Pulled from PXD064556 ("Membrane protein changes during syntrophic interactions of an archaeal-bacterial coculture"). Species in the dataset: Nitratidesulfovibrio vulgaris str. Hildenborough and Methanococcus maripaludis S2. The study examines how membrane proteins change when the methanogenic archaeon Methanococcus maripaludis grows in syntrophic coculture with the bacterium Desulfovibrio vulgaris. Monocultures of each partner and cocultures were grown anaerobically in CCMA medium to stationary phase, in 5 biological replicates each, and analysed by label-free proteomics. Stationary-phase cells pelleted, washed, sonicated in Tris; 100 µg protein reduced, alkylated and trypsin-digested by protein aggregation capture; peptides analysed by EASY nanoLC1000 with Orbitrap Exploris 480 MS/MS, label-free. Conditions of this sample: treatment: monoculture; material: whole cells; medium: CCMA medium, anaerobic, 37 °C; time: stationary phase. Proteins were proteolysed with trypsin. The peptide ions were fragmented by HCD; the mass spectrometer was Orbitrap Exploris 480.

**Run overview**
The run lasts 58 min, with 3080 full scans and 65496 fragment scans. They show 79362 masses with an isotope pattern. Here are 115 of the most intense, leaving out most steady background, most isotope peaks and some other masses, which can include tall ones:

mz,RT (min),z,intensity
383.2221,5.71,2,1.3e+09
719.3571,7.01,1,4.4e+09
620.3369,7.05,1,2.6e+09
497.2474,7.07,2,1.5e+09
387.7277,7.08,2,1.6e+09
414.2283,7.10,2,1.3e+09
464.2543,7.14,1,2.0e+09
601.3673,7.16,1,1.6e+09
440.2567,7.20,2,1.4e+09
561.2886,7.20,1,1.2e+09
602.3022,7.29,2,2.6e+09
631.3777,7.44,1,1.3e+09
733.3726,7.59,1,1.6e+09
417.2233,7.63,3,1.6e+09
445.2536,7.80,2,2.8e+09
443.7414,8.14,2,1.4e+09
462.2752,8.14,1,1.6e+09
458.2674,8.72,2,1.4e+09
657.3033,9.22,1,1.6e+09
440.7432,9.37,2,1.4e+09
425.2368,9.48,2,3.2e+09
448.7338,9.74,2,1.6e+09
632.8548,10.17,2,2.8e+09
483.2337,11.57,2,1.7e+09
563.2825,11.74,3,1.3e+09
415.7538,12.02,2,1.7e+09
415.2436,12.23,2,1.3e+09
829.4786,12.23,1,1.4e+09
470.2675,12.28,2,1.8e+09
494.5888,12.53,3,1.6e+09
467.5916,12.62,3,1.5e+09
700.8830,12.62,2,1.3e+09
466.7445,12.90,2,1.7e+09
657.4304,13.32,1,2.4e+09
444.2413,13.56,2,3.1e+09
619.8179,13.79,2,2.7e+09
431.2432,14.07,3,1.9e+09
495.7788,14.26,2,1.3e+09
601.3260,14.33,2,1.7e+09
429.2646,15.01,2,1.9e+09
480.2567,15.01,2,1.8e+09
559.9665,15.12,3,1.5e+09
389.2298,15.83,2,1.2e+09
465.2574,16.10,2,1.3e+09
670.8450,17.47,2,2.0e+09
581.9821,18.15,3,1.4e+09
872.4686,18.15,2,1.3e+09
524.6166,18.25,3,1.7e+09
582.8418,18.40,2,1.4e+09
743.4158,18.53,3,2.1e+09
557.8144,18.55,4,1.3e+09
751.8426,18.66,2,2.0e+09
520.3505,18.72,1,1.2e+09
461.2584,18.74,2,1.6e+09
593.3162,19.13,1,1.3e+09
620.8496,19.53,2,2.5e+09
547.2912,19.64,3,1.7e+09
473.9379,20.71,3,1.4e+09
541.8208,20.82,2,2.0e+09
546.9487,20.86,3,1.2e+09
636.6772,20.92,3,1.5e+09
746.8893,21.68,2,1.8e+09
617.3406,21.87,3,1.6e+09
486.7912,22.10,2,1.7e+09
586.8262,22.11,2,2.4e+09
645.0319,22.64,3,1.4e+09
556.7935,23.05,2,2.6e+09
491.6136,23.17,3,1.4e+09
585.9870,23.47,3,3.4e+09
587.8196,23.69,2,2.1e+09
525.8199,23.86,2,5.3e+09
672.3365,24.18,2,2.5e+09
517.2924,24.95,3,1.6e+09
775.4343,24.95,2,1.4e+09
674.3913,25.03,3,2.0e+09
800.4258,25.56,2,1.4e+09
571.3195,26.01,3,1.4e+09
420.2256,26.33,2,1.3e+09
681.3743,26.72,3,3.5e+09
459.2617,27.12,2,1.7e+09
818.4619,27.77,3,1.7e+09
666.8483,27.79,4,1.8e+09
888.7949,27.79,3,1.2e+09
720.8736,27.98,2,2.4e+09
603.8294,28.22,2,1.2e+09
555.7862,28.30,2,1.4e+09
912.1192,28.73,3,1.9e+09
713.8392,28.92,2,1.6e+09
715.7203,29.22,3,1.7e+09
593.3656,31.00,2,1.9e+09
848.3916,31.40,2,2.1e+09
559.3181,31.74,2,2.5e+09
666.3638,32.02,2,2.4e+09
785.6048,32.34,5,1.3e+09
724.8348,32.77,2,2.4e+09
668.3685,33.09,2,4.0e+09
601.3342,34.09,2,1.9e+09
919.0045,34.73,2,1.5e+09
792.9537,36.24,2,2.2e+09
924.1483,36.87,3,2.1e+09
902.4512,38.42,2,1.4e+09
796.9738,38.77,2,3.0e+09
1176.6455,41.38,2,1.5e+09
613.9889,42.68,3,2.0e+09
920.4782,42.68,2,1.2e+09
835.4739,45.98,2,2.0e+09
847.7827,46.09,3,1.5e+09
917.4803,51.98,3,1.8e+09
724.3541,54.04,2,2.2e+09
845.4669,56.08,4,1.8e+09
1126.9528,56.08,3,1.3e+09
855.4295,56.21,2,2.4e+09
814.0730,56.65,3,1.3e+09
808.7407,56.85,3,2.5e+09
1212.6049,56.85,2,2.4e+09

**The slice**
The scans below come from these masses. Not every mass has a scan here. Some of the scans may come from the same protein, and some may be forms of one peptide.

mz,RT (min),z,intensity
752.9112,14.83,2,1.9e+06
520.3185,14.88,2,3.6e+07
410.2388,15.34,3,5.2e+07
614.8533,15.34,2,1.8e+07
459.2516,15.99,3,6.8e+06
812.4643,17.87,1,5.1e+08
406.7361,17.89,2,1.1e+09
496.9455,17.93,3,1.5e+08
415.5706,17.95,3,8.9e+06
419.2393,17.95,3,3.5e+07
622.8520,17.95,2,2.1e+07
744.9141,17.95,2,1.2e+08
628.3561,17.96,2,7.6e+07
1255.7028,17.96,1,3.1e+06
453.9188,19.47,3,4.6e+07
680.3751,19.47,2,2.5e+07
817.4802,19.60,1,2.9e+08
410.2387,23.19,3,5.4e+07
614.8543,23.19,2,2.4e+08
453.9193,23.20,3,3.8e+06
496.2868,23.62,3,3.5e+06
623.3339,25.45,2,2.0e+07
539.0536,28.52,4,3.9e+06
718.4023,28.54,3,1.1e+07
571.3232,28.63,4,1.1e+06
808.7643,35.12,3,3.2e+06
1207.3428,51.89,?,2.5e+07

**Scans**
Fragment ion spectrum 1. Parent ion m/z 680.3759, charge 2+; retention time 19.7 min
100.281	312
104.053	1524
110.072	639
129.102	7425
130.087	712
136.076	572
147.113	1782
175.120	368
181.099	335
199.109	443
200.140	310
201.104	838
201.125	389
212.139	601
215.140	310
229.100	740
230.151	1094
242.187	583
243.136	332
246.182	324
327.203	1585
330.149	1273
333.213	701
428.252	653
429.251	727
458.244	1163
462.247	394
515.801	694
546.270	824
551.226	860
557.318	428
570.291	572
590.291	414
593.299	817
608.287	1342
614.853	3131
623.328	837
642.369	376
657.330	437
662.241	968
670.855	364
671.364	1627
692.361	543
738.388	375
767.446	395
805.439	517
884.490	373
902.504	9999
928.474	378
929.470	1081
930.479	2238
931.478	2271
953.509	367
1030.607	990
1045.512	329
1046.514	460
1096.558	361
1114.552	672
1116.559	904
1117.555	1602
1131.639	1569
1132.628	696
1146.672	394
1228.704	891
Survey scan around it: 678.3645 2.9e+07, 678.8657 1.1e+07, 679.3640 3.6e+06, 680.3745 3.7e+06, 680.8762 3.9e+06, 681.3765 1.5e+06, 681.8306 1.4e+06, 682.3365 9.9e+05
Annotated peaks: 104.05: imm. M; 129.10: y1-H2O; 130.09: y1-NH3; 147.11: y1; 181.10: int(PT-H2O); 199.11: int(PT); 201.10: a2; 212.14: int(TK-H2O); 229.10: b2; 230.15: int(TK); 246.18: y2; 327.20: int(PTK); 330.15: b3; 333.21: y3; 458.24: b4; 462.25: y4; 515.80: y9 2+; 557.32: y10-H2O 2+; 593.30: y5; 614.85: y11 2+; 657.33: int(PLVMES); 671.36: prec-H2O 2+; 692.36: y6; 767.45: b7; 805.44: y7; 884.49: y8-H2O; 902.50: y8; 1030.61: y9; 1096.56: b10-H2O; 1114.55: b10; 1131.64: y10; 1228.70: y11
Leading candidate: MPTKPLVMESVK (prob. 0.99)

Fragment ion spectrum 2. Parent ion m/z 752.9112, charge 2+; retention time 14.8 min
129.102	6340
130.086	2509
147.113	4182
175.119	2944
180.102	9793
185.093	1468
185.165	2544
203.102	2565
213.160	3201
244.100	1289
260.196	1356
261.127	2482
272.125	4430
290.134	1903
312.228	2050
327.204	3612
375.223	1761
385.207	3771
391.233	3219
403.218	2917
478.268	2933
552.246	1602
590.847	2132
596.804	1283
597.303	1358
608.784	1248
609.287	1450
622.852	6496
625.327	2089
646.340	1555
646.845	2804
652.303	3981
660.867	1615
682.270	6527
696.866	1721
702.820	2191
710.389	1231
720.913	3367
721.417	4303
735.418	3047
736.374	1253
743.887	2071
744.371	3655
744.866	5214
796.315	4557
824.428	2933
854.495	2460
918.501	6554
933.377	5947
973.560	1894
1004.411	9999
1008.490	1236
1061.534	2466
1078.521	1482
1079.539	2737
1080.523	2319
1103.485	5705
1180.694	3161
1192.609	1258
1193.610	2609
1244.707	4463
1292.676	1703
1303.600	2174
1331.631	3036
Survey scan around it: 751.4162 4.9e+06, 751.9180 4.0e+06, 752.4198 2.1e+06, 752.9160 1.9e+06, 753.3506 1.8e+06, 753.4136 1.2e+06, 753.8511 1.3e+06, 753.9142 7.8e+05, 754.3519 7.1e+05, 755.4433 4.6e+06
Annotated peaks: 129.10: y1-H2O; 130.09: y1-NH3; 147.11: y1; 261.13: b2; 609.29: y5; 622.85: y11 2+; 720.91: prec-CH4SO 2+; 721.42: prec-CH4SO 2+ 13C; 918.50: y8; 1180.69: y11-CH4SO; 1244.71: y11
Leading candidate: LM[Oxidation]PTKPLVM[Oxidation]ESVK (prob. 0.90)

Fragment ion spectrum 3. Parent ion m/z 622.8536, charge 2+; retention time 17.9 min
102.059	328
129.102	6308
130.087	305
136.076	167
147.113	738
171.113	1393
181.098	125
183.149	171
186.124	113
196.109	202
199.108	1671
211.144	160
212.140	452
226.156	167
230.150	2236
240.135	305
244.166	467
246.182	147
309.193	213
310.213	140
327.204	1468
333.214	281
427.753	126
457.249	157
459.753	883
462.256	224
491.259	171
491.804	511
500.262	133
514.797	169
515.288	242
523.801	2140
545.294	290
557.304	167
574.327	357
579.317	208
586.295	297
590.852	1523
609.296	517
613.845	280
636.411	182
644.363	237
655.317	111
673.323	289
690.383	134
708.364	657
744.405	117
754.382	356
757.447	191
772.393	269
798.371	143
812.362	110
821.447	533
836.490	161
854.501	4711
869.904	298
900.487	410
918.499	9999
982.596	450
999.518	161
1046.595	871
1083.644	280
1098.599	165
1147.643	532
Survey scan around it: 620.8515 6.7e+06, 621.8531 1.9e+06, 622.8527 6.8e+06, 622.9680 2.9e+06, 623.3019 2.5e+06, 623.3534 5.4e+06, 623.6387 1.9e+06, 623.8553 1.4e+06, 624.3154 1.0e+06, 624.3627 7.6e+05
Compared with scan 2, the neutral mass is about 260.12 Da lighter. Shared peaks include scan 2's y1, y5 and y8.
Annotated peaks: 129.10: y1-H2O; 130.09: y1-NH3; 147.11: y1; 171.11: a2; 181.10: b2-H2O; 183.15: int(PL-CO); 199.11: b2; 211.14: int(PL); 212.14: int(TK-H2O); 226.16: int(KP); 230.15: int(TK); 246.18: y2; 309.19: b3-H2O; 310.21: int(PLV); 327.20: b3; 333.21: y3; 427.75: y8-CH4SO 2+; 457.25: int(PLVM[Oxidation]); 459.75: y8 2+; 462.26: y4; 491.26: b9-H2O 2+; 491.80: y9-CH4SO 2+; 500.26: b9 2+; 514.80: y9-H2O 2+; 515.29: y9-NH3 2+; 523.80: y9 2+; 545.29: y5-CH4SO; 574.33: y10 2+; 586.30: int(PLVM[Oxidation]E); 590.85: prec-CH4SO 2+; 609.30: y5; 613.85: prec-H2O 2+; 636.41: b6; 644.36: y6-CH4SO; 673.32: int(PLVM[Oxidation]ES); 708.36: y6; 757.45: y7-CH4SO; 821.45: y7; 854.50: y8-CH4SO; 900.49: y8-H2O; 918.50: y8; 982.60: y9-CH4SO; 999.52: b9; 1046.60: y9; 1083.64: y10-CH4SO; 1098.60: b10; 1147.64: y10
Leading candidate: PTKPLVM[Oxidation]ESVK (prob. 0.99)

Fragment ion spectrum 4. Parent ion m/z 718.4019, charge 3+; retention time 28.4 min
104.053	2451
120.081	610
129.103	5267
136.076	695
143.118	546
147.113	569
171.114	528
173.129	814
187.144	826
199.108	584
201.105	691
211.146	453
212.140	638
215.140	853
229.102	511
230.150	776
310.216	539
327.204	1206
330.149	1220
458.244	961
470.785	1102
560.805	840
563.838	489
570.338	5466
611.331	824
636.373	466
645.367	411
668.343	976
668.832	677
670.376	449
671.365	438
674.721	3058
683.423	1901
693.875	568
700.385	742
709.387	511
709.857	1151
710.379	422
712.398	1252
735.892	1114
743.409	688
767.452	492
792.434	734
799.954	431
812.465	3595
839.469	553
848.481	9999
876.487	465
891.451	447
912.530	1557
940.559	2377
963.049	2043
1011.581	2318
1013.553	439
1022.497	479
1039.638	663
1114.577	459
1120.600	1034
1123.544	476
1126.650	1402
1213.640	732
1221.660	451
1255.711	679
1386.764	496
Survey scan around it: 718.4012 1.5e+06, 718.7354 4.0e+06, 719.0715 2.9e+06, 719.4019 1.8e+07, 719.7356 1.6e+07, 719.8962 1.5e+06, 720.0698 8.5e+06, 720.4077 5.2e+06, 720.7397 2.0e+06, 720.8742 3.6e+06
Against scan 1, this peptide measures about 793.45 Da heavier. Recurring here: scan 1's b2, b3, b4 and b7. Shifted by that mass: that scan's y1 to 940.56 (y8 here), y2 to 1039.64 (y9 here), y3 to 1126.65 (y10 here), y4 to 1255.71 (y11 here), y5 to 1386.76 (y12 here).
Annotated peaks: 104.05: imm. M; 143.12: int(LG-CO); 171.11: int(LG); 199.11: int(PT); 201.11: a2; 211.15: int(PL); 212.14: int(TK-H2O); 229.10: b2; 230.15: int(TK); 310.22: int(PLV); 327.20: int(PTK); 330.15: b3; 458.24: b4; 470.79: y8 2+; 563.84: y10 2+; 570.34: y5; 671.37: b12 2+; 674.72: y18 3+; 683.42: y6; 693.88: y12 2+; 712.40: prec-H2O 3+; 735.89: b13 2+; 743.41: y13 2+; 767.45: b7; 792.43: b14 2+; 799.95: y14 2+; 812.47: y7; 839.47: y15-H2O 2+; 848.48: y15 2+; 912.53: y16 2+; 940.56: y8; 963.05: y17 2+; 1011.58: y18 2+; 1039.64: y9; 1114.58: b10; 1126.65: y10; 1213.64: b11; 1255.71: y11; 1386.76: y12
Leading candidate: MPTKPLVMESVKEIPQLGR (prob. 0.99)

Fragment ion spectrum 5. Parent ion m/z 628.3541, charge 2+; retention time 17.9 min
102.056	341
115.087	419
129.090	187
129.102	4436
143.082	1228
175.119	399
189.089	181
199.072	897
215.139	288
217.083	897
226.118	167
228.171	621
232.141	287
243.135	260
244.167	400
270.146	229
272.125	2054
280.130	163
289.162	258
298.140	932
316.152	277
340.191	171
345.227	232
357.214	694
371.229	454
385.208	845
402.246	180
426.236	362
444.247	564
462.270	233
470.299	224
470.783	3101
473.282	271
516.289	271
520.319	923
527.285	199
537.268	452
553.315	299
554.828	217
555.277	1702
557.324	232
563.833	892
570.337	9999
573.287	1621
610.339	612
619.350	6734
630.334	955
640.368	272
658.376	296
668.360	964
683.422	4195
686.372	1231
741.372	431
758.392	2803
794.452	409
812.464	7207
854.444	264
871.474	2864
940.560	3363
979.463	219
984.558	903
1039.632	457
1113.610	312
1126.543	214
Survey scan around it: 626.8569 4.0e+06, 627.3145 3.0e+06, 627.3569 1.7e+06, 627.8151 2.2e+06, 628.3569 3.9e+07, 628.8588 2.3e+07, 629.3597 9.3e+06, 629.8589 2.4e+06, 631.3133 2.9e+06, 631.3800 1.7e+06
Against scan 4, this peptide measures about 897.49 Da lighter. Recurring here: scan 4's y5, y6, y7, y8, y8 2+, y9 and y10 2+. Shifted by that mass: that scan's b10 to 217.08 (b2 here), b11 to 316.15 (b3 here).
Annotated peaks: 102.06: a1; 175.12: y1; 189.09: a2; 199.07: b2-H2O; 215.14: int(EI-CO); 217.08: b2; 226.12: int(PQ); 228.17: int(VK); 232.14: y2; 243.14: int(EI); 298.14: b3-H2O; 316.15: b3; 345.23: y3; 357.21: int(VKE); 371.23: int(KEI); 426.24: b4-H2O; 444.25: b4; 462.27: y8-NH3 2+; 470.30: int(VKEI); 470.78: y8 2+; 473.28: y4; 520.32: y9 2+; 553.32: y5-NH3; 554.83: y10-H2O 2+; 555.28: b5-H2O; 563.83: y10 2+; 570.34: y5; 573.29: b5; 619.35: prec-H2O 2+; 658.38: a6; 668.36: b6-H2O; 683.42: y6; 686.37: b6; 794.45: y7-H2O; 812.46: y7; 940.56: y8; 1039.63: y9
Leading candidate: ESVKEIPQLGR (prob. 0.99)

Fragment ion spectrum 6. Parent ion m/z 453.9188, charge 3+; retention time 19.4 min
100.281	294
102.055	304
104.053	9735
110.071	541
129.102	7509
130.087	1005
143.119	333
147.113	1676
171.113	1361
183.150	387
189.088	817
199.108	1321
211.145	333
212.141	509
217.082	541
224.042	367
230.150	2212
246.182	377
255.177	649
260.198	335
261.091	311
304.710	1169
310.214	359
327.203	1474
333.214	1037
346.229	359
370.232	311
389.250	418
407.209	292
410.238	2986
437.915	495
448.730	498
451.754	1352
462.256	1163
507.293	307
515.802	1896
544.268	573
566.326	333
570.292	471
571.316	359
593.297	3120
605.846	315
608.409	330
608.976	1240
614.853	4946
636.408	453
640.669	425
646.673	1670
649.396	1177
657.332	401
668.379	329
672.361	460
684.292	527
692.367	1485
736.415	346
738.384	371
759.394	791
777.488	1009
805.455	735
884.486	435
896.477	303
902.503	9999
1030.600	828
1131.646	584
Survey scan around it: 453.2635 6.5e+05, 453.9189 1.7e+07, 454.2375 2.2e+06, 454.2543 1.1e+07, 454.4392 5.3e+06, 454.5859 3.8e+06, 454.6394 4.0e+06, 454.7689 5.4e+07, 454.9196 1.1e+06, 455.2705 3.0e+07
Same neutral mass as scan 1, at another charge and at about the same time. Recurring here: scan 1's y5, y6, y7, y8, y9, y9 2+, y10 and y11 2+.
Annotated peaks: 102.06: imm. E; 104.05: imm. M; 129.10: y1-H2O; 130.09: y1-NH3; 147.11: y1; 171.11: int(PT-CO); 183.15: int(PL-CO); 189.09: int(ES-CO); 199.11: int(PT); 211.15: int(PL); 212.14: int(TK-H2O); 217.08: int(ES); 230.15: int(TK); 246.18: y2; 261.09: int(ME); 310.21: int(PLV); 327.20: int(PTK); 333.21: y3; 410.24: y11 3+; 451.75: y8 2+; 462.26: y4; 507.29: y9-NH3 2+; 515.80: y9 2+; 566.33: y10 2+; 570.29: int(PLVME); 593.30: y5; 605.85: y11-H2O 2+; 614.85: y11 2+; 636.41: int(PTKPLV); 657.33: int(PLVMES); 668.38: b6; 692.37: y6; 805.46: y7; 884.49: y8-H2O; 902.50: y8; 1030.60: y9; 1131.65: y10
Leading candidate: MPTKPLVMESVK (prob. 0.99)

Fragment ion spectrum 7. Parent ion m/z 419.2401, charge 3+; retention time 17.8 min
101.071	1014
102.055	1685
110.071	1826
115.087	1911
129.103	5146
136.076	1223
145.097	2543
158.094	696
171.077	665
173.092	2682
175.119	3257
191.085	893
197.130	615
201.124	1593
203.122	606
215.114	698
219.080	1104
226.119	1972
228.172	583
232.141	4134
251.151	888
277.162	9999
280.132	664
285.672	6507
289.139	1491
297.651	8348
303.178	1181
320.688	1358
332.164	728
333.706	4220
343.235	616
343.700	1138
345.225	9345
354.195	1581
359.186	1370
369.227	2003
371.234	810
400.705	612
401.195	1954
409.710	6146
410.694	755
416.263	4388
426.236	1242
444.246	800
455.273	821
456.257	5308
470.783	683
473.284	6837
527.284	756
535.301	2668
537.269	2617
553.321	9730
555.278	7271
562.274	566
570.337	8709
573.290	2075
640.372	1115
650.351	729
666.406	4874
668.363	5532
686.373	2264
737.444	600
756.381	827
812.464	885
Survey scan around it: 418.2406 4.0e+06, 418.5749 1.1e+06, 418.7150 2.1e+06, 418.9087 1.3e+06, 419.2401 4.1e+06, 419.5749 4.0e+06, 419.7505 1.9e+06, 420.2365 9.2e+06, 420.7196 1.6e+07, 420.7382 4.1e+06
Same neutral mass as scan 5, in a different charge state and at about the same time. Recurring here: that scan's b6, y1, y2, y3, y4, y5, y7 and y8 2+.
Annotated peaks: 101.07: imm. Q; 102.06: a1; 158.09: y1-NH3; 175.12: y1; 215.11: y2-NH3; 226.12: int(PQ); 228.17: int(VK); 232.14: y2; 277.16: y5-NH3 2+; 285.67: y5 2+; 345.23: y3; 426.24: b4-H2O; 444.25: b4; 455.27: y4-H2O; 456.26: y4-NH3; 470.78: y8 2+; 473.28: y4; 555.28: b5-H2O; 570.34: y5; 573.29: b5; 668.36: b6-H2O; 686.37: b6; 812.46: y7
Leading candidate: ESVKEIPQLGR (prob. 0.99)

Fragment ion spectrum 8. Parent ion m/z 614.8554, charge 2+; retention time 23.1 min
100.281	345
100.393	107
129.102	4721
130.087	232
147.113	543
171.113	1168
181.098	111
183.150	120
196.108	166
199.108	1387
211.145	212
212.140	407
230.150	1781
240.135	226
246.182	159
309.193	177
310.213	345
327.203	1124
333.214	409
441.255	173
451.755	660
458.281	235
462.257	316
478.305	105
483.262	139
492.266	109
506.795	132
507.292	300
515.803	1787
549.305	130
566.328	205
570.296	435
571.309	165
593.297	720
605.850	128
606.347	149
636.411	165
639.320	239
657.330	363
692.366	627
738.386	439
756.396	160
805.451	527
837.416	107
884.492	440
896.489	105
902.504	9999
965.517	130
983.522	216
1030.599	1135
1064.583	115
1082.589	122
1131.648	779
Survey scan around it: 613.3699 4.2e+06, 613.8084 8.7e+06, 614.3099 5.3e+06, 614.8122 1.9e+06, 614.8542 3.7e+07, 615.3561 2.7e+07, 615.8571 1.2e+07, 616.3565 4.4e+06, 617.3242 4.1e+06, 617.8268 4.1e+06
Against scan 3, this peptide measures about 16.00 Da lighter. Shared peaks include scan 3's b2, b3, b6, y1, y2, y3 and y4. Shifted by that mass, divided by the ion's charge: that scan's b9 to 983.52, b9 2+ to 492.27, b10 to 1082.59, y5 to 593.30, y6 to 692.37.
Annotated peaks: 129.10: y1-H2O; 130.09: y1-NH3; 147.11: y1; 171.11: a2; 181.10: b2-H2O; 183.15: int(PL-CO); 199.11: b2; 211.15: int(PL); 212.14: int(TK-H2O); 230.15: int(TK); 246.18: y2; 309.19: b3-H2O; 310.21: int(PLV); 327.20: b3; 333.21: y3; 441.26: int(PLVM); 451.76: y8 2+; 462.26: y4; 483.26: b9-H2O 2+; 492.27: b9 2+; 506.80: y9-H2O 2+; 507.29: y9-NH3 2+; 515.80: y9 2+; 566.33: y10 2+; 570.30: int(PLVME); 593.30: y5; 605.85: prec-H2O 2+; 606.35: prec-H2O 2+ 13C; 636.41: b6; 657.33: int(PLVMES); 692.37: y6; 805.45: y7; 884.49: y8-H2O; 896.49: b8; 902.50: y8; 965.52: b9-H2O; 983.52: b9; 1030.60: y9; 1064.58: b10-H2O; 1082.59: b10; 1131.65: y10
Leading candidate: PTKPLVMESVK (prob. 0.99)

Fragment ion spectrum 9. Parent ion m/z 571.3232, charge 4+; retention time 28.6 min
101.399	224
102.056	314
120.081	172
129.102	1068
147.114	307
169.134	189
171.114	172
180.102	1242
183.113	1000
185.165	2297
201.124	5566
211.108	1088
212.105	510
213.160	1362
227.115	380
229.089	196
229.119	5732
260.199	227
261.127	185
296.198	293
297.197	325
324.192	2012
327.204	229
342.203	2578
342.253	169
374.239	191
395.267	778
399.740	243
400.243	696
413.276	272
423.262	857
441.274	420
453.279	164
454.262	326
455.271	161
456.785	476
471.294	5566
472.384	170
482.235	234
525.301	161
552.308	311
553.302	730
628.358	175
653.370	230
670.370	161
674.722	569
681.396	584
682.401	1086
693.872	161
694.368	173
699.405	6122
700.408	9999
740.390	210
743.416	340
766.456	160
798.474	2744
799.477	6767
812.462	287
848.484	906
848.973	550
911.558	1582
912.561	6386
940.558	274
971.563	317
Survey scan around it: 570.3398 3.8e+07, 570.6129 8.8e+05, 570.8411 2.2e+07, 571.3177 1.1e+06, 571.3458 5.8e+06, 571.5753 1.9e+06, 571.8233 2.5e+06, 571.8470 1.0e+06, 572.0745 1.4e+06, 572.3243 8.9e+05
Relative to scan 4, this peptide measures about 129.08 Da heavier. Shared peaks include scan 4's y7, y8, y12 2+, y13 2+, y15 2+ and y18 3+.
Annotated peaks: 102.06: imm. E; 261.13: b2; 455.27: y4-H2O; 553.30: y5-NH3; 628.36: y11 2+; 674.72: y18 3+; 693.87: y12 2+; 694.37: y12 2+ 13C; 743.42: y13 2+; 812.46: y7; 848.48: y15 2+; 940.56: y8
Leading candidate: LM[Oxidation]PTKPLVMESVKEIPQLGR (prob. 0.80); alternatively FPQTIIGLETENIKINPNIK (prob. 0.05)
The fragments do not clearly separate these candidates.

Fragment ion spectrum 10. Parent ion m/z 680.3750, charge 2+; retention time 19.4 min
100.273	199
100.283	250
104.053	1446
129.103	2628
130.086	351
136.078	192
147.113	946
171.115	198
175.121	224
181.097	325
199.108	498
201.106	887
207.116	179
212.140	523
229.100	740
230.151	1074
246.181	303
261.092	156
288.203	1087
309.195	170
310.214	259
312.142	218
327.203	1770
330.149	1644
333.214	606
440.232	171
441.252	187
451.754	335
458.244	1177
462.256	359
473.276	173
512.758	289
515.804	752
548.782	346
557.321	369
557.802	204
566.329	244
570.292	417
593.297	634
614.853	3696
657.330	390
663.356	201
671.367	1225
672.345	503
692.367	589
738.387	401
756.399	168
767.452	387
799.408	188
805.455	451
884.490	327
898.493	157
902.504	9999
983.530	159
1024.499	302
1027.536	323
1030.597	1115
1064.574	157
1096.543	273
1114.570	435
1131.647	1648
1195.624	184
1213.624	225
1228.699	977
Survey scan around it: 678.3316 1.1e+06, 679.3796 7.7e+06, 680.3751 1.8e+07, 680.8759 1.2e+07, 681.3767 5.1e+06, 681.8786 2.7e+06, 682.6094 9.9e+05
The same neutral mass as scan 6, in a different charge state and at about the same time. Shared peaks include scan 6's y7, y8, y8 2+, y9, y9 2+, y10, y10 2+ and y11 2+.
Annotated peaks: 104.05: imm. M; 129.10: y1-H2O; 130.09: y1-NH3; 147.11: y1; 181.10: int(PT-H2O); 199.11: int(PT); 201.11: a2; 212.14: int(TK-H2O); 229.10: b2; 230.15: int(TK); 246.18: y2; 261.09: int(ME); 309.20: int(PTK-H2O); 310.21: int(PLV); 312.14: b3-H2O; 327.20: int(PTK); 330.15: b3; 333.21: y3; 440.23: b4-H2O; 441.25: int(PLVM); 451.75: y8 2+; 458.24: b4; 462.26: y4; 515.80: y9 2+; 548.78: b10-H2O 2+; 557.32: y10-H2O 2+; 566.33: y10 2+; 593.30: y5; 614.85: y11 2+; 657.33: int(PLVMES); 671.37: prec-H2O 2+; 692.37: y6; 767.45: b7; 805.46: y7; 884.49: y8-H2O; 898.49: b8; 902.50: y8; 1027.54: b9; 1030.60: y9; 1114.57: b10; 1131.65: y10; 1195.62: b11-H2O; 1213.62: b11; 1228.70: y11
Leading candidate: MPTKPLVMESVK (prob. 0.99)

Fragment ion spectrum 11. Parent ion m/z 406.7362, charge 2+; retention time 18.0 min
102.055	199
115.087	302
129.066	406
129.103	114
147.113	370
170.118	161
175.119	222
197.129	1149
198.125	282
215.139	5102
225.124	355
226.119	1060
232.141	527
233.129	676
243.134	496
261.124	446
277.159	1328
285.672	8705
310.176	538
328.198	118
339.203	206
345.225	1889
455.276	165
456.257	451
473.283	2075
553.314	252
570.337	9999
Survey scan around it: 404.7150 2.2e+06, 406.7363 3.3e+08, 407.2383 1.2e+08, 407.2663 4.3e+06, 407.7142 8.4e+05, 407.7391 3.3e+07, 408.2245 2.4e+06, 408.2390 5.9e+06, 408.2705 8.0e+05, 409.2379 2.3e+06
Compared with scan 5, the neutral mass is about 443.24 Da lighter. Recurring here: scan 5's y1, y2, y3, y4 and y5. Moved by the same mass: that scan's b6 to 243.13 (b2 here).
Annotated peaks: 102.06: a1; 175.12: y1; 198.13: int(PQ-CO); 215.14: a2; 225.12: b2-H2O; 226.12: int(PQ); 232.14: y2; 243.13: b2; 277.16: y5-NH3 2+; 285.67: y5 2+; 328.20: y3-NH3; 339.20: int(IPQ); 345.23: y3; 455.28: y4-H2O; 456.26: y4-NH3; 473.28: y4; 553.31: y5-NH3; 570.34: y5
Leading candidate: EIPQLGR (prob. 0.99)

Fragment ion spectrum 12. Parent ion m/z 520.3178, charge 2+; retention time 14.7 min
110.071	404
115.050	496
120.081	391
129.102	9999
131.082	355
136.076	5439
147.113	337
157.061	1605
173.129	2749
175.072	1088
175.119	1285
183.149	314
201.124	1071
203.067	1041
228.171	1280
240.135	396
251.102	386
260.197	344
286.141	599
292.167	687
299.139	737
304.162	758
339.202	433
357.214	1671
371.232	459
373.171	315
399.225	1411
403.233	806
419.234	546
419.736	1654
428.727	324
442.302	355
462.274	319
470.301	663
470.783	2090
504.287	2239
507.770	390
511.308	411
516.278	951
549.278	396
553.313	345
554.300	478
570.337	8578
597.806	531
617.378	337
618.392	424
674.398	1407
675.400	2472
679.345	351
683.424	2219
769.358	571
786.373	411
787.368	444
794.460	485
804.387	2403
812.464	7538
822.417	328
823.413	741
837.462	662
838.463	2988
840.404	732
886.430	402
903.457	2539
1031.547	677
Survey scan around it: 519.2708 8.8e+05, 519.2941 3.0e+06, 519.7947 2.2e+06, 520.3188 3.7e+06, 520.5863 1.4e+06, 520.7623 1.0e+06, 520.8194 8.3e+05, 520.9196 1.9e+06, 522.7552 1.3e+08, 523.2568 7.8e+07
Relative to scan 5, this peptide measures about 216.07 Da lighter. Recurring here: scan 5's y1, y5, y6, y7 and y8 2+. Moved by the same mass: that scan's b4 to 228.17 (b2 here), b5 to 357.21 (b3 here), b6 to 470.30 (b4 here).
Annotated peaks: 175.12: y1; 228.17: b2; 339.20: b3-H2O; 357.21: b3; 371.23: int(KEI); 442.30: a4; 462.27: y8-NH3 2+; 470.30: b4; 470.78: y8 2+; 511.31: prec-H2O 2+; 553.31: y5-NH3; 570.34: y5; 683.42: y6; 794.46: y7-H2O; 812.46: y7
Leading candidate: VKEIPQLGR (prob. 0.99)

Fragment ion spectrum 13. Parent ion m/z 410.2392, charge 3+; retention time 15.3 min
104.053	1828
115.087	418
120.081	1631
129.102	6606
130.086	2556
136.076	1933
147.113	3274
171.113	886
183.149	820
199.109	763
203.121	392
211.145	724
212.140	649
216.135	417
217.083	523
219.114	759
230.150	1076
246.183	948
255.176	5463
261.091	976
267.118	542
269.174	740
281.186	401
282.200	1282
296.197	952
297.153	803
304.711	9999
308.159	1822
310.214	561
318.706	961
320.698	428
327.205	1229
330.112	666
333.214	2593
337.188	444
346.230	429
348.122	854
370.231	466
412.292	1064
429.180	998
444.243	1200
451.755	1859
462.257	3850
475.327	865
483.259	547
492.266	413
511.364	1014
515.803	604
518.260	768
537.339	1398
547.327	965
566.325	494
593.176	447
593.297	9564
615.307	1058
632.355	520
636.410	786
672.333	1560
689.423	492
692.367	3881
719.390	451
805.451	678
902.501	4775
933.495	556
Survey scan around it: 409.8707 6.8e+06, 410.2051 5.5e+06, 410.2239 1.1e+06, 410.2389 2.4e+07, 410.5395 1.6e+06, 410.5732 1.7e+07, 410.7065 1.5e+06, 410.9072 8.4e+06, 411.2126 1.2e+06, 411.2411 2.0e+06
The same neutral mass as scan 8, in a different charge state, but 8 min earlier. The peaks in common include scan 8's y4, y5, y6, y7, y8, y8 2+, y9 2+ and y10 2+.
Annotated peaks: 104.05: imm. M; 129.10: y1-H2O; 130.09: y1-NH3; 147.11: y1; 171.11: a2; 183.15: int(PL-CO); 199.11: b2; 211.15: int(PL); 212.14: int(TK-H2O); 217.08: int(ES); 230.15: int(TK); 246.18: y2; 261.09: int(ME); 269.17: b5 2+; 297.15: y5 2+; 310.21: int(PLV); 318.71: b6 2+; 327.21: b3; 330.11: int(MES-H2O); 333.21: y3; 348.12: int(MES); 444.24: y4-H2O; 451.76: y8 2+; 462.26: y4; 483.26: b9-H2O 2+; 492.27: b9 2+; 515.80: y9 2+; 537.34: b5; 566.33: y10 2+; 593.30: y5; 636.41: b6; 692.37: y6; 805.45: y7; 902.50: y8
Leading candidate: PTKPLVMESVK (prob. 0.99)

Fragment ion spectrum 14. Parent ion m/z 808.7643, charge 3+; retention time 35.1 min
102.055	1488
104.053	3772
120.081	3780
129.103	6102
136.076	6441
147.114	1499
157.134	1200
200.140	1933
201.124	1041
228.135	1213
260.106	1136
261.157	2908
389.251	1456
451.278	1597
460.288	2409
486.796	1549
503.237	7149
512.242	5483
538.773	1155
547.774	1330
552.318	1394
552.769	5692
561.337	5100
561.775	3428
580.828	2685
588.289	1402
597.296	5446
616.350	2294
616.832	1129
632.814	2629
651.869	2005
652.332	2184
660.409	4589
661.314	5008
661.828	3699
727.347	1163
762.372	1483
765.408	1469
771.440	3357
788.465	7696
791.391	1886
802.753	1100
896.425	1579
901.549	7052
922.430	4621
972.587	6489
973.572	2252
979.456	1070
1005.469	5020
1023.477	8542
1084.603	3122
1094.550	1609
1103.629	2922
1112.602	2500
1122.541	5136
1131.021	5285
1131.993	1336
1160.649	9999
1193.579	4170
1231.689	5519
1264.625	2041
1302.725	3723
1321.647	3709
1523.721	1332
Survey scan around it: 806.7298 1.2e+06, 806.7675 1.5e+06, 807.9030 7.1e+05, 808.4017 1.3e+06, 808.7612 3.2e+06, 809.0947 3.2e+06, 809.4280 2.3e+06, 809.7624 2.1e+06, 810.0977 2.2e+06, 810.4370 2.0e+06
Annotated peaks: 104.05: imm. M; 120.08: imm. F; 129.10: y1-H2O; 147.11: y1; 200.14: int(AK); 201.12: int(TV); 228.14: int(QV); 260.11: int(AGM); 261.16: y2; 389.25: y3; 451.28: y8 2+; 460.29: y4; 486.80: y9 2+; 503.24: b9-H2O 2+; 512.24: b9 2+; 552.32: y10 2+; 552.77: b10-H2O 2+; 561.34: y5; 561.78: b10 2+; 580.83: y11 2+; 588.29: b11-H2O 2+; 597.30: b11 2+; 616.35: y12 2+; 632.81: b12 2+; 651.87: y13 2+; 660.41: y6; 771.44: y7-NH3; 788.47: y7; 791.39: b7; 802.75: prec-H2O 3+; 901.55: y8; 922.43: b8; 972.59: y9; 1005.47: b9-H2O; 1023.48: b9; 1094.55: a10; 1103.63: y10; 1122.54: b10; 1160.65: y11; 1193.58: b11; 1231.69: y12; 1264.63: b12; 1302.73: y13; 1321.65: b13; 1523.72: b15
Leading candidate: FAIRDMGMTVAAGMAIQVTAKNK (prob. 0.99)

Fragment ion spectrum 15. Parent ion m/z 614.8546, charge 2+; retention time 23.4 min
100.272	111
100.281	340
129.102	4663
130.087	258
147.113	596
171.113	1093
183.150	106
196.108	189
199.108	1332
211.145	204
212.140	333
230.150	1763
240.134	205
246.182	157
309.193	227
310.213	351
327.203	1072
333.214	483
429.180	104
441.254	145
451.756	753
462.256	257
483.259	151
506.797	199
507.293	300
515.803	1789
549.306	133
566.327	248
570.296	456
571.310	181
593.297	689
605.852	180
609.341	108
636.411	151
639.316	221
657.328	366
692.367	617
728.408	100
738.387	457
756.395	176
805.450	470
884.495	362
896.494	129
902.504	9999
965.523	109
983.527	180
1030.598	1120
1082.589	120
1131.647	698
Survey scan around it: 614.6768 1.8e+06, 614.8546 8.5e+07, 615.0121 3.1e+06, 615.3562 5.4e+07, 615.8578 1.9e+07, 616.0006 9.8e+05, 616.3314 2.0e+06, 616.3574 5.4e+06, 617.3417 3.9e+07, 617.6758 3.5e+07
The same neutral mass as scan 13, in a different charge state, but 8 min later. Shared peaks include that scan's y4, y5, y6, y7, y8, y8 2+, y9 2+ and y10 2+.
Annotated peaks: 129.10: y1-H2O; 130.09: y1-NH3; 147.11: y1; 171.11: a2; 183.15: int(PL-CO); 199.11: b2; 211.15: int(PL); 212.14: int(TK-H2O); 230.15: int(TK); 246.18: y2; 309.19: b3-H2O; 310.21: int(PLV); 327.20: b3; 333.21: y3; 441.25: int(PLVM); 451.76: y8 2+; 462.26: y4; 483.26: b9-H2O 2+; 506.80: y9-H2O 2+; 507.29: y9-NH3 2+; 515.80: y9 2+; 566.33: y10 2+; 570.30: int(PLVME); 593.30: y5; 605.85: prec-H2O 2+; 636.41: b6; 657.33: int(PLVMES); 692.37: y6; 805.45: y7; 884.50: y8-H2O; 896.49: b8; 902.50: y8; 965.52: b9-H2O; 983.53: b9; 1030.60: y9; 1082.59: b10; 1131.65: y10
Leading candidate: PTKPLVMESVK (prob. 0.99)

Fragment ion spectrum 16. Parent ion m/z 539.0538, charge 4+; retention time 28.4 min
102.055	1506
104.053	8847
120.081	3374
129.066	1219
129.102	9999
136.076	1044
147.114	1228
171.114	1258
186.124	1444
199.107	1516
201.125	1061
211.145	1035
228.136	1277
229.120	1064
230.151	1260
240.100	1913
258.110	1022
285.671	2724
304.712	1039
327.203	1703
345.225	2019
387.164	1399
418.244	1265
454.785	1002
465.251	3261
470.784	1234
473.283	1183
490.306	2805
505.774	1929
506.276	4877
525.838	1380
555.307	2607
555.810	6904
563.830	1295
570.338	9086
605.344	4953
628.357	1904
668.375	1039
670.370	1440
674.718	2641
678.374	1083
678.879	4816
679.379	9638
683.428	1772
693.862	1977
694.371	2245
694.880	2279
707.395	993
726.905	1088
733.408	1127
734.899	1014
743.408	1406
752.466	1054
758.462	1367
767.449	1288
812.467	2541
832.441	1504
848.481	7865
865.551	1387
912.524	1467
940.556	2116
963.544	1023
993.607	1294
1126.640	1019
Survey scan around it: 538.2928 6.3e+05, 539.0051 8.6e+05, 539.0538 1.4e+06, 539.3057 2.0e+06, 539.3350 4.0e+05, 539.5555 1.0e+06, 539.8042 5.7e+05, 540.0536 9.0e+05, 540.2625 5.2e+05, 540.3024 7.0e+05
Same neutral mass as scan 4, in a different charge state and at about the same time. Shared peaks include scan 4's y8 2+, y10, y10 2+, y12 2+, y13 2+, y15 2+, y16 2+ and y18 3+.
Annotated peaks: 102.06: imm. E; 104.05: imm. M; 285.67: y5 2+; 327.20: int(PTK); 345.23: y3; 470.78: y8 2+; 473.28: y4; 563.83: y10 2+; 570.34: y5; 628.36: y11 2+; 668.38: b6; 674.72: y18 3+; 683.43: y6; 693.86: y12 2+; 734.90: y13-NH3 2+; 743.41: y13 2+; 767.45: b7; 812.47: y7; 832.44: b15-NH3 2+; 848.48: y15 2+; 912.52: y16 2+; 940.56: y8; 1126.64: y10
Leading candidate: MPTKPLVMESVKEIPQLGR (prob. 0.99)

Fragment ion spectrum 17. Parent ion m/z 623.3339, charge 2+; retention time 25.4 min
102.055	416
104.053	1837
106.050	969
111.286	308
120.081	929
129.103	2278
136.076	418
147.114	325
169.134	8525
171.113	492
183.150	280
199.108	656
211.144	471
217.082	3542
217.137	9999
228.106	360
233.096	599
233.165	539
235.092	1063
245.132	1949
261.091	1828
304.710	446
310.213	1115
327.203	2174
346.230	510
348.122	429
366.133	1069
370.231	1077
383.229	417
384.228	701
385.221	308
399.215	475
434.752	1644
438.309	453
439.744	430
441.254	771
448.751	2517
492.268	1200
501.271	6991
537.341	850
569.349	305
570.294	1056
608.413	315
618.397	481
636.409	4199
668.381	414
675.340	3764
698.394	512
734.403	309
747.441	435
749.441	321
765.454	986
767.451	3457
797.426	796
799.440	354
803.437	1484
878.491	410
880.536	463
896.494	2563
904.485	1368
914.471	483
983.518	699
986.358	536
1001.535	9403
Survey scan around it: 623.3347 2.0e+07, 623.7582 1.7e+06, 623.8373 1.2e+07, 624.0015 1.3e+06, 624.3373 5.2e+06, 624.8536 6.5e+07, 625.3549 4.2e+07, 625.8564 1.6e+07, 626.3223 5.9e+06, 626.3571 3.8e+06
Annotated peaks: 102.06: imm. E; 104.05: imm. M; 106.05: y1; 171.11: int(PT-CO); 183.15: int(PL-CO); 199.11: int(PT); 211.14: int(PL); 217.08: y2-H2O; 217.14: a2; 233.10: int(ME-CO); 235.09: y2; 245.13: b2; 261.09: int(ME); 310.21: int(PLV); 327.20: int(PTK); 348.12: y3-H2O; 366.13: y3; 438.31: int(KPLV); 441.25: int(PLVM); 492.27: y9-H2O 2+; 501.27: y9 2+; 537.34: int(PTKPL); 570.29: int(PLVME); 636.41: int(PTKPLV); 668.38: b6; 675.34: y6; 803.44: y7; 880.54: b8; 904.49: y8; 983.52: y9-H2O; 1001.54: y9
Leading candidate: LMPTKPLVMES (prob. 0.55); alternatively LMPTKPVLMES (prob. 0.40)
The peaks leave doubt about the order of one residue pair.

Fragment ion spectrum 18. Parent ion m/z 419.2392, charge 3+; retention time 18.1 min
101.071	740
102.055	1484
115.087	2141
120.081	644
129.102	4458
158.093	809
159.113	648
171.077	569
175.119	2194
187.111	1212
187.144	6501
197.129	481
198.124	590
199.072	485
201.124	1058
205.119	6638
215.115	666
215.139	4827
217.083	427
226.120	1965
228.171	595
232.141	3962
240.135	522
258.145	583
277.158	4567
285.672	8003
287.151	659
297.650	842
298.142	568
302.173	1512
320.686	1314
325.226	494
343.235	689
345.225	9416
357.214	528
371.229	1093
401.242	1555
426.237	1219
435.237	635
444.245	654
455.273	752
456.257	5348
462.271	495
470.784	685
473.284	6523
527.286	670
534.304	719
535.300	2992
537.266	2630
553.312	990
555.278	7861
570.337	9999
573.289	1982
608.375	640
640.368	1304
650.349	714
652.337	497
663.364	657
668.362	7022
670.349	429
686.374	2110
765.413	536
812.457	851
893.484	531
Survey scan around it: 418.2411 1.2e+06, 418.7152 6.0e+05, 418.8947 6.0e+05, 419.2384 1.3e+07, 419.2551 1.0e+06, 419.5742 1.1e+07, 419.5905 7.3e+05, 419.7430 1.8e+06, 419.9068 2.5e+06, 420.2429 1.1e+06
Same neutral mass as scan 5, at another charge and at about the same time. Shared peaks include that scan's b6, y1, y2, y3, y4, y5, y7 and y8 2+.
Annotated peaks: 101.07: imm. Q; 102.06: a1; 158.09: y1-NH3; 175.12: y1; 198.12: int(PQ-CO); 199.07: b2-H2O; 215.12: y2-NH3; 217.08: b2; 226.12: int(PQ); 228.17: int(VK); 232.14: y2; 240.14: int(KE-H2O); 258.15: int(KE); 277.16: y5-NH3 2+; 285.67: y5 2+; 287.15: b5 2+; 298.14: b3-H2O; 345.23: y3; 357.21: int(VKE); 371.23: int(KEI); 426.24: b4-H2O; 444.25: b4; 455.27: y4-H2O; 456.26: y4-NH3; 462.27: y8-NH3 2+; 470.78: y8 2+; 473.28: y4; 553.31: y5-NH3; 555.28: b5-H2O; 570.34: y5; 573.29: b5; 668.36: b6-H2O; 686.37: b6; 765.41: b7-H2O; 812.46: y7
Leading candidate: ESVKEIPQLGR (prob. 0.99)

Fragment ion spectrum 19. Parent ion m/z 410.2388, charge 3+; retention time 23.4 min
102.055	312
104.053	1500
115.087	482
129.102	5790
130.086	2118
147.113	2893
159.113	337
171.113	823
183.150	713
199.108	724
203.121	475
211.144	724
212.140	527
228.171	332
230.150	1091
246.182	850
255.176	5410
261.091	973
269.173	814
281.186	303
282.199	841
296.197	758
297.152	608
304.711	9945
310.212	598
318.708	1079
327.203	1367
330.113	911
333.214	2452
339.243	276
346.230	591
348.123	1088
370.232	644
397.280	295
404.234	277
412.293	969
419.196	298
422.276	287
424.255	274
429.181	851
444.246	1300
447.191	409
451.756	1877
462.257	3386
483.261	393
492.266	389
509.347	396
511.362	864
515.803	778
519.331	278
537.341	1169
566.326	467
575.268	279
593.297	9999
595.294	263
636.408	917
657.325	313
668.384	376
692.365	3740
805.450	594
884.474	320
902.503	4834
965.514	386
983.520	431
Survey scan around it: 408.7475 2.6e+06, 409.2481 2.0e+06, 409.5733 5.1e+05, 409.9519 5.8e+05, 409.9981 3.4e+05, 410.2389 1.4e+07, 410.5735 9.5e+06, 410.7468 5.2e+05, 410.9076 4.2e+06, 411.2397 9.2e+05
Same neutral mass as scan 15, at another charge and at about the same time. Shared peaks include that scan's y4, y5, y6, y7, y8, y8 2+, y9 2+ and y10 2+.
Annotated peaks: 102.06: imm. E; 104.05: imm. M; 129.10: y1-H2O; 130.09: y1-NH3; 147.11: y1; 171.11: a2; 183.15: int(PL-CO); 199.11: b2; 211.14: int(PL); 212.14: int(TK-H2O); 228.17: y2-H2O; 230.15: int(TK); 246.18: y2; 261.09: int(ME); 269.17: b5 2+; 297.15: y5 2+; 310.21: int(PLV); 318.71: b6 2+; 327.20: b3; 330.11: int(MES-H2O); 333.21: y3; 348.12: int(MES); 404.23: prec-H2O 3+; 424.26: b4; 444.25: y4-H2O; 447.19: int(VMES); 451.76: y8 2+; 462.26: y4; 483.26: b9-H2O 2+; 492.27: b9 2+; 509.35: a5; 515.80: y9 2+; 519.33: b5-H2O; 537.34: b5; 566.33: y10 2+; 593.30: y5; 636.41: b6; 657.33: int(PLVMES); 692.37: y6; 805.45: y7; 902.50: y8; 965.51: b9-H2O; 983.52: b9
Leading candidate: PTKPLVMESVK (prob. 0.99)

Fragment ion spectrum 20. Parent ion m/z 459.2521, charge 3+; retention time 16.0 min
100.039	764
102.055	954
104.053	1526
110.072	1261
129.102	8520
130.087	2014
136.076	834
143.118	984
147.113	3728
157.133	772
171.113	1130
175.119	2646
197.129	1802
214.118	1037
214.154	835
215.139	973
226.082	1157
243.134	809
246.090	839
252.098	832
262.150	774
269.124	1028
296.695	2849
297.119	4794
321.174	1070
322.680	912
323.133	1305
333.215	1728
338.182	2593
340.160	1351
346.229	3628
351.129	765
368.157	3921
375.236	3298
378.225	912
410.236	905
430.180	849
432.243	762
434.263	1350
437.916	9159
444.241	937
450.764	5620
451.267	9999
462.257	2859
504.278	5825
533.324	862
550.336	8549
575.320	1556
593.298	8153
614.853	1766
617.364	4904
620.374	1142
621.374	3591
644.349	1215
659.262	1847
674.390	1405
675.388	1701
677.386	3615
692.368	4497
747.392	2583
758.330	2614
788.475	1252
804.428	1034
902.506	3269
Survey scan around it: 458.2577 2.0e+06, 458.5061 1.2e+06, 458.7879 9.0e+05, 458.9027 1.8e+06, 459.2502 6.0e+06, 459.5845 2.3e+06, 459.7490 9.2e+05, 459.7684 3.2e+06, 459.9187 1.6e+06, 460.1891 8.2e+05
Compared with scan 1, the neutral mass is about 16.00 Da heavier. The peaks in common include that scan's y1, y3, y4, y5, y6, y8 and y11 2+.
Annotated peaks: 102.06: imm. E; 104.05: imm. M; 129.10: y1-H2O; 130.09: y1-NH3; 147.11: y1; 333.22: y3; 410.24: y11 3+; 437.92: prec-CH4SO 3+; 444.24: y4-H2O; 462.26: y4; 593.30: y5; 614.85: y11 2+; 620.37: b6-CH4SO; 692.37: y6; 902.51: y8
Leading candidate: M[Oxidation]PTKPLVMESVK (prob. 0.98)

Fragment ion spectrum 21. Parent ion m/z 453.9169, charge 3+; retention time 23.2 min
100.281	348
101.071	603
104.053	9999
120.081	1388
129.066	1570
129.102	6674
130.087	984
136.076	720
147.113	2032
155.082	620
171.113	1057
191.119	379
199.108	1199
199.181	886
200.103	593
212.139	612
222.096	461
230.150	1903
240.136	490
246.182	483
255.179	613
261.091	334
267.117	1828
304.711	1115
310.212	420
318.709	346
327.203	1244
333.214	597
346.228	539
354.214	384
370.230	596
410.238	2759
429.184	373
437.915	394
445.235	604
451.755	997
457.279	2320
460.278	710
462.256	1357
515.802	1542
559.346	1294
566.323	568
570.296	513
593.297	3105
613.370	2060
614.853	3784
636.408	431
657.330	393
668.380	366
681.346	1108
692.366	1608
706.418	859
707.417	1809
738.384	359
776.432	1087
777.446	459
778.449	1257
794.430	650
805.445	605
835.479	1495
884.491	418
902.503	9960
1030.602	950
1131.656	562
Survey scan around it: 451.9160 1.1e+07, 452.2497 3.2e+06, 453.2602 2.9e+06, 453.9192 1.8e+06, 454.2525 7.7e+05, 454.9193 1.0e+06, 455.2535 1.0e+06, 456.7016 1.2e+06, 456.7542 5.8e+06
The same precursor as scan 6, but 4 min later. Recurring here: that scan's y8, y8 2+, y9, y9 2+, y10, y10 2+, y11 2+ and y11 3+.
Annotated peaks: 104.05: imm. M; 129.10: y1-H2O; 130.09: y1-NH3; 147.11: y1; 171.11: int(PT-CO); 199.11: int(PT); 212.14: int(TK-H2O); 230.15: int(TK); 246.18: y2; 261.09: int(ME); 310.21: int(PLV); 327.20: int(PTK); 333.21: y3; 410.24: y11 3+; 451.76: y8 2+; 462.26: y4; 515.80: y9 2+; 566.32: y10 2+; 570.30: int(PLVME); 593.30: y5; 614.85: y11 2+; 636.41: int(PTKPLV); 657.33: int(PLVMES); 668.38: b6; 692.37: y6; 805.45: y7; 884.49: y8-H2O; 902.50: y8; 1030.60: y9; 1131.66: y10
Leading candidate: MPTKPLVMESVK (prob. 0.99)

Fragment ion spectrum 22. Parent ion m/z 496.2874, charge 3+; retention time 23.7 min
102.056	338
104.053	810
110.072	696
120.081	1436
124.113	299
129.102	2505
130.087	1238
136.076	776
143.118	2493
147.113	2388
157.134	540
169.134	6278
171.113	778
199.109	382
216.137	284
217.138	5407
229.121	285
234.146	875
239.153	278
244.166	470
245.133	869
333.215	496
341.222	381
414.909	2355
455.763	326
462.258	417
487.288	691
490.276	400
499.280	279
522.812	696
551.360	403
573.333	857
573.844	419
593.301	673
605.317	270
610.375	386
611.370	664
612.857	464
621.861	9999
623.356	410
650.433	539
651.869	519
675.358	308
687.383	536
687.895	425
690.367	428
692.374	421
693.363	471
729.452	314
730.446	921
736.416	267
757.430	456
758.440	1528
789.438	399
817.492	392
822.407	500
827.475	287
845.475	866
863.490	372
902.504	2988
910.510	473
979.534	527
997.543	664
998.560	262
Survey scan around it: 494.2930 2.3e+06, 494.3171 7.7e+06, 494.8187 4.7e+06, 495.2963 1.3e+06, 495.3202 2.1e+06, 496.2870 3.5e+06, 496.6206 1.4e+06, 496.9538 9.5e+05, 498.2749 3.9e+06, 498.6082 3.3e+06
Compared with scan 1, this peptide measures about 127.10 Da heavier. Shared peaks include scan 1's y1, y3, y4, y5, y6 and y8.
Annotated peaks: 102.06: imm. E; 104.05: imm. M; 129.10: y1-H2O; 130.09: y1-NH3; 147.11: y1; 171.11: int(PT-CO); 199.11: int(PT); 217.14: a2; 244.17: int(TK[Methyl]); 245.13: b2; 333.22: y3; 341.22: int(PTK[Methyl]); 414.91: y11 3+; 462.26: y4; 490.28: prec-H2O 3+; 522.81: y9 2+; 551.36: int(PTK[Methyl]PL); 573.33: y10 2+; 593.30: y5; 612.86: y11-H2O 2+; 621.86: y11 2+; 687.38: y12 2+; 692.37: y6; 902.50: y8
Leading candidate: LMPTK[Methyl]PLVMESVK (prob. 0.90)

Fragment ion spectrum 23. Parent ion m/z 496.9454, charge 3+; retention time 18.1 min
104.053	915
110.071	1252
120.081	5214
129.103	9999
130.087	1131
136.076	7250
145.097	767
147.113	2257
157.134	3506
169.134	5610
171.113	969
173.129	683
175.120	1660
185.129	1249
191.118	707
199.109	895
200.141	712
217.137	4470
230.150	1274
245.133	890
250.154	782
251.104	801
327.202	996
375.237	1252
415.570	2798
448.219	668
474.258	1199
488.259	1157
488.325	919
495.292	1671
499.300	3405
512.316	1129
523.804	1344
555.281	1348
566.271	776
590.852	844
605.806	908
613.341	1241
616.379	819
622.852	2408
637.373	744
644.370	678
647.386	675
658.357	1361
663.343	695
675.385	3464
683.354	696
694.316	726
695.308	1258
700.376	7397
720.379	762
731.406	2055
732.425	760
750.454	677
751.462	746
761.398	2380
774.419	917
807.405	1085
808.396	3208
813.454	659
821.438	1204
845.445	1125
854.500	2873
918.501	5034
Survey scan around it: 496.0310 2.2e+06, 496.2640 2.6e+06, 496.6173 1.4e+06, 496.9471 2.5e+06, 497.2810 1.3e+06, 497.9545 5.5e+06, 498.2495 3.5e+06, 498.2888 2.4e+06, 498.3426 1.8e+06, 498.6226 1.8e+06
Against scan 2, this peptide measures about 15.99 Da lighter. The peaks in common include scan 2's y1, y8 and y11 2+. Shifted by that mass: scan 2's b2 to 245.13.
Annotated peaks: 104.05: imm. M; 129.10: y1-H2O; 130.09: y1-NH3; 147.11: y1; 217.14: a2; 245.13: b2; 415.57: y11 3+; 523.80: y9 2+; 590.85: y11-CH4SO 2+; 622.85: y11 2+; 663.34: b12-NH3 2+; 821.44: y7; 854.50: y8-CH4SO; 918.50: y8
Leading candidate: LMPTKPLVM[Oxidation]ESVK (prob. 0.90)

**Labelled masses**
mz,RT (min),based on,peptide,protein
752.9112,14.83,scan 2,LM[Oxidation]PTKPLVM[Oxidation]ESVK,tuf
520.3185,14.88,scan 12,VKEIPQLGR,tuf
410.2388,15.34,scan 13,PTKPLVMESVK,tuf
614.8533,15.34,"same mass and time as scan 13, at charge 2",PTKPLVMESVK,tuf
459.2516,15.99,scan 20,M[Oxidation]PTKPLVMESVK,tuf
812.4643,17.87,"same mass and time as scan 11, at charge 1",EIPQLGR,tuf
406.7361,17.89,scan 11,EIPQLGR,tuf
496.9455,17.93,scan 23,LMPTKPLVM[Oxidation]ESVK,tuf
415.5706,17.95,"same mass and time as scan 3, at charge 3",PTKPLVM[Oxidation]ESVK,tuf
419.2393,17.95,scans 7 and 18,ESVKEIPQLGR,tuf
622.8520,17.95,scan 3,PTKPLVM[Oxidation]ESVK,tuf
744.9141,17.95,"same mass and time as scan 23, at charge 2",LMPTKPLVM[Oxidation]ESVK,tuf
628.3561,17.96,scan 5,ESVKEIPQLGR,tuf
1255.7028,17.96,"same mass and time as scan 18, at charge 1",ESVKEIPQLGR,tuf
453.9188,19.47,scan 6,MPTKPLVMESVK,tuf
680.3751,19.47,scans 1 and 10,MPTKPLVMESVK,tuf
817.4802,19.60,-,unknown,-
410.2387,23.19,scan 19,PTKPLVMESVK,tuf
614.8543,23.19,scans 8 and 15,PTKPLVMESVK,tuf
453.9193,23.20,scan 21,MPTKPLVMESVK,tuf
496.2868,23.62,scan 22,LMPTK[Methyl]PLVMESVK,tuf
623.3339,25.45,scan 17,LMPTKPLVMES (uncertain),"tuf, if the peptide is right"
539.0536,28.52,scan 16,MPTKPLVMESVKEIPQLGR,tuf
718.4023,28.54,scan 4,MPTKPLVMESVKEIPQLGR,tuf
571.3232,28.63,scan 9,LM[Oxidation]PTKPLVMESVKEIPQLGR (uncertain),"tuf, if the peptide is right"
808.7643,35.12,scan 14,FAIRDMGMTVAAGMAIQVTAKNK,tuf
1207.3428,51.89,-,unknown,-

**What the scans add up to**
- Scans 1, 2, 3, 4, 5, 6, 7, 8, 10, 11, 12, 13, 14, 15, 16, 18, 19, 20, 21, 22 and 23: 8 peptides of Elongation factor 1-alpha (tuf, Q6LXI1). These scans cover residues 386-428 of its 428 residues. Scans 9 and 17 may belong here too.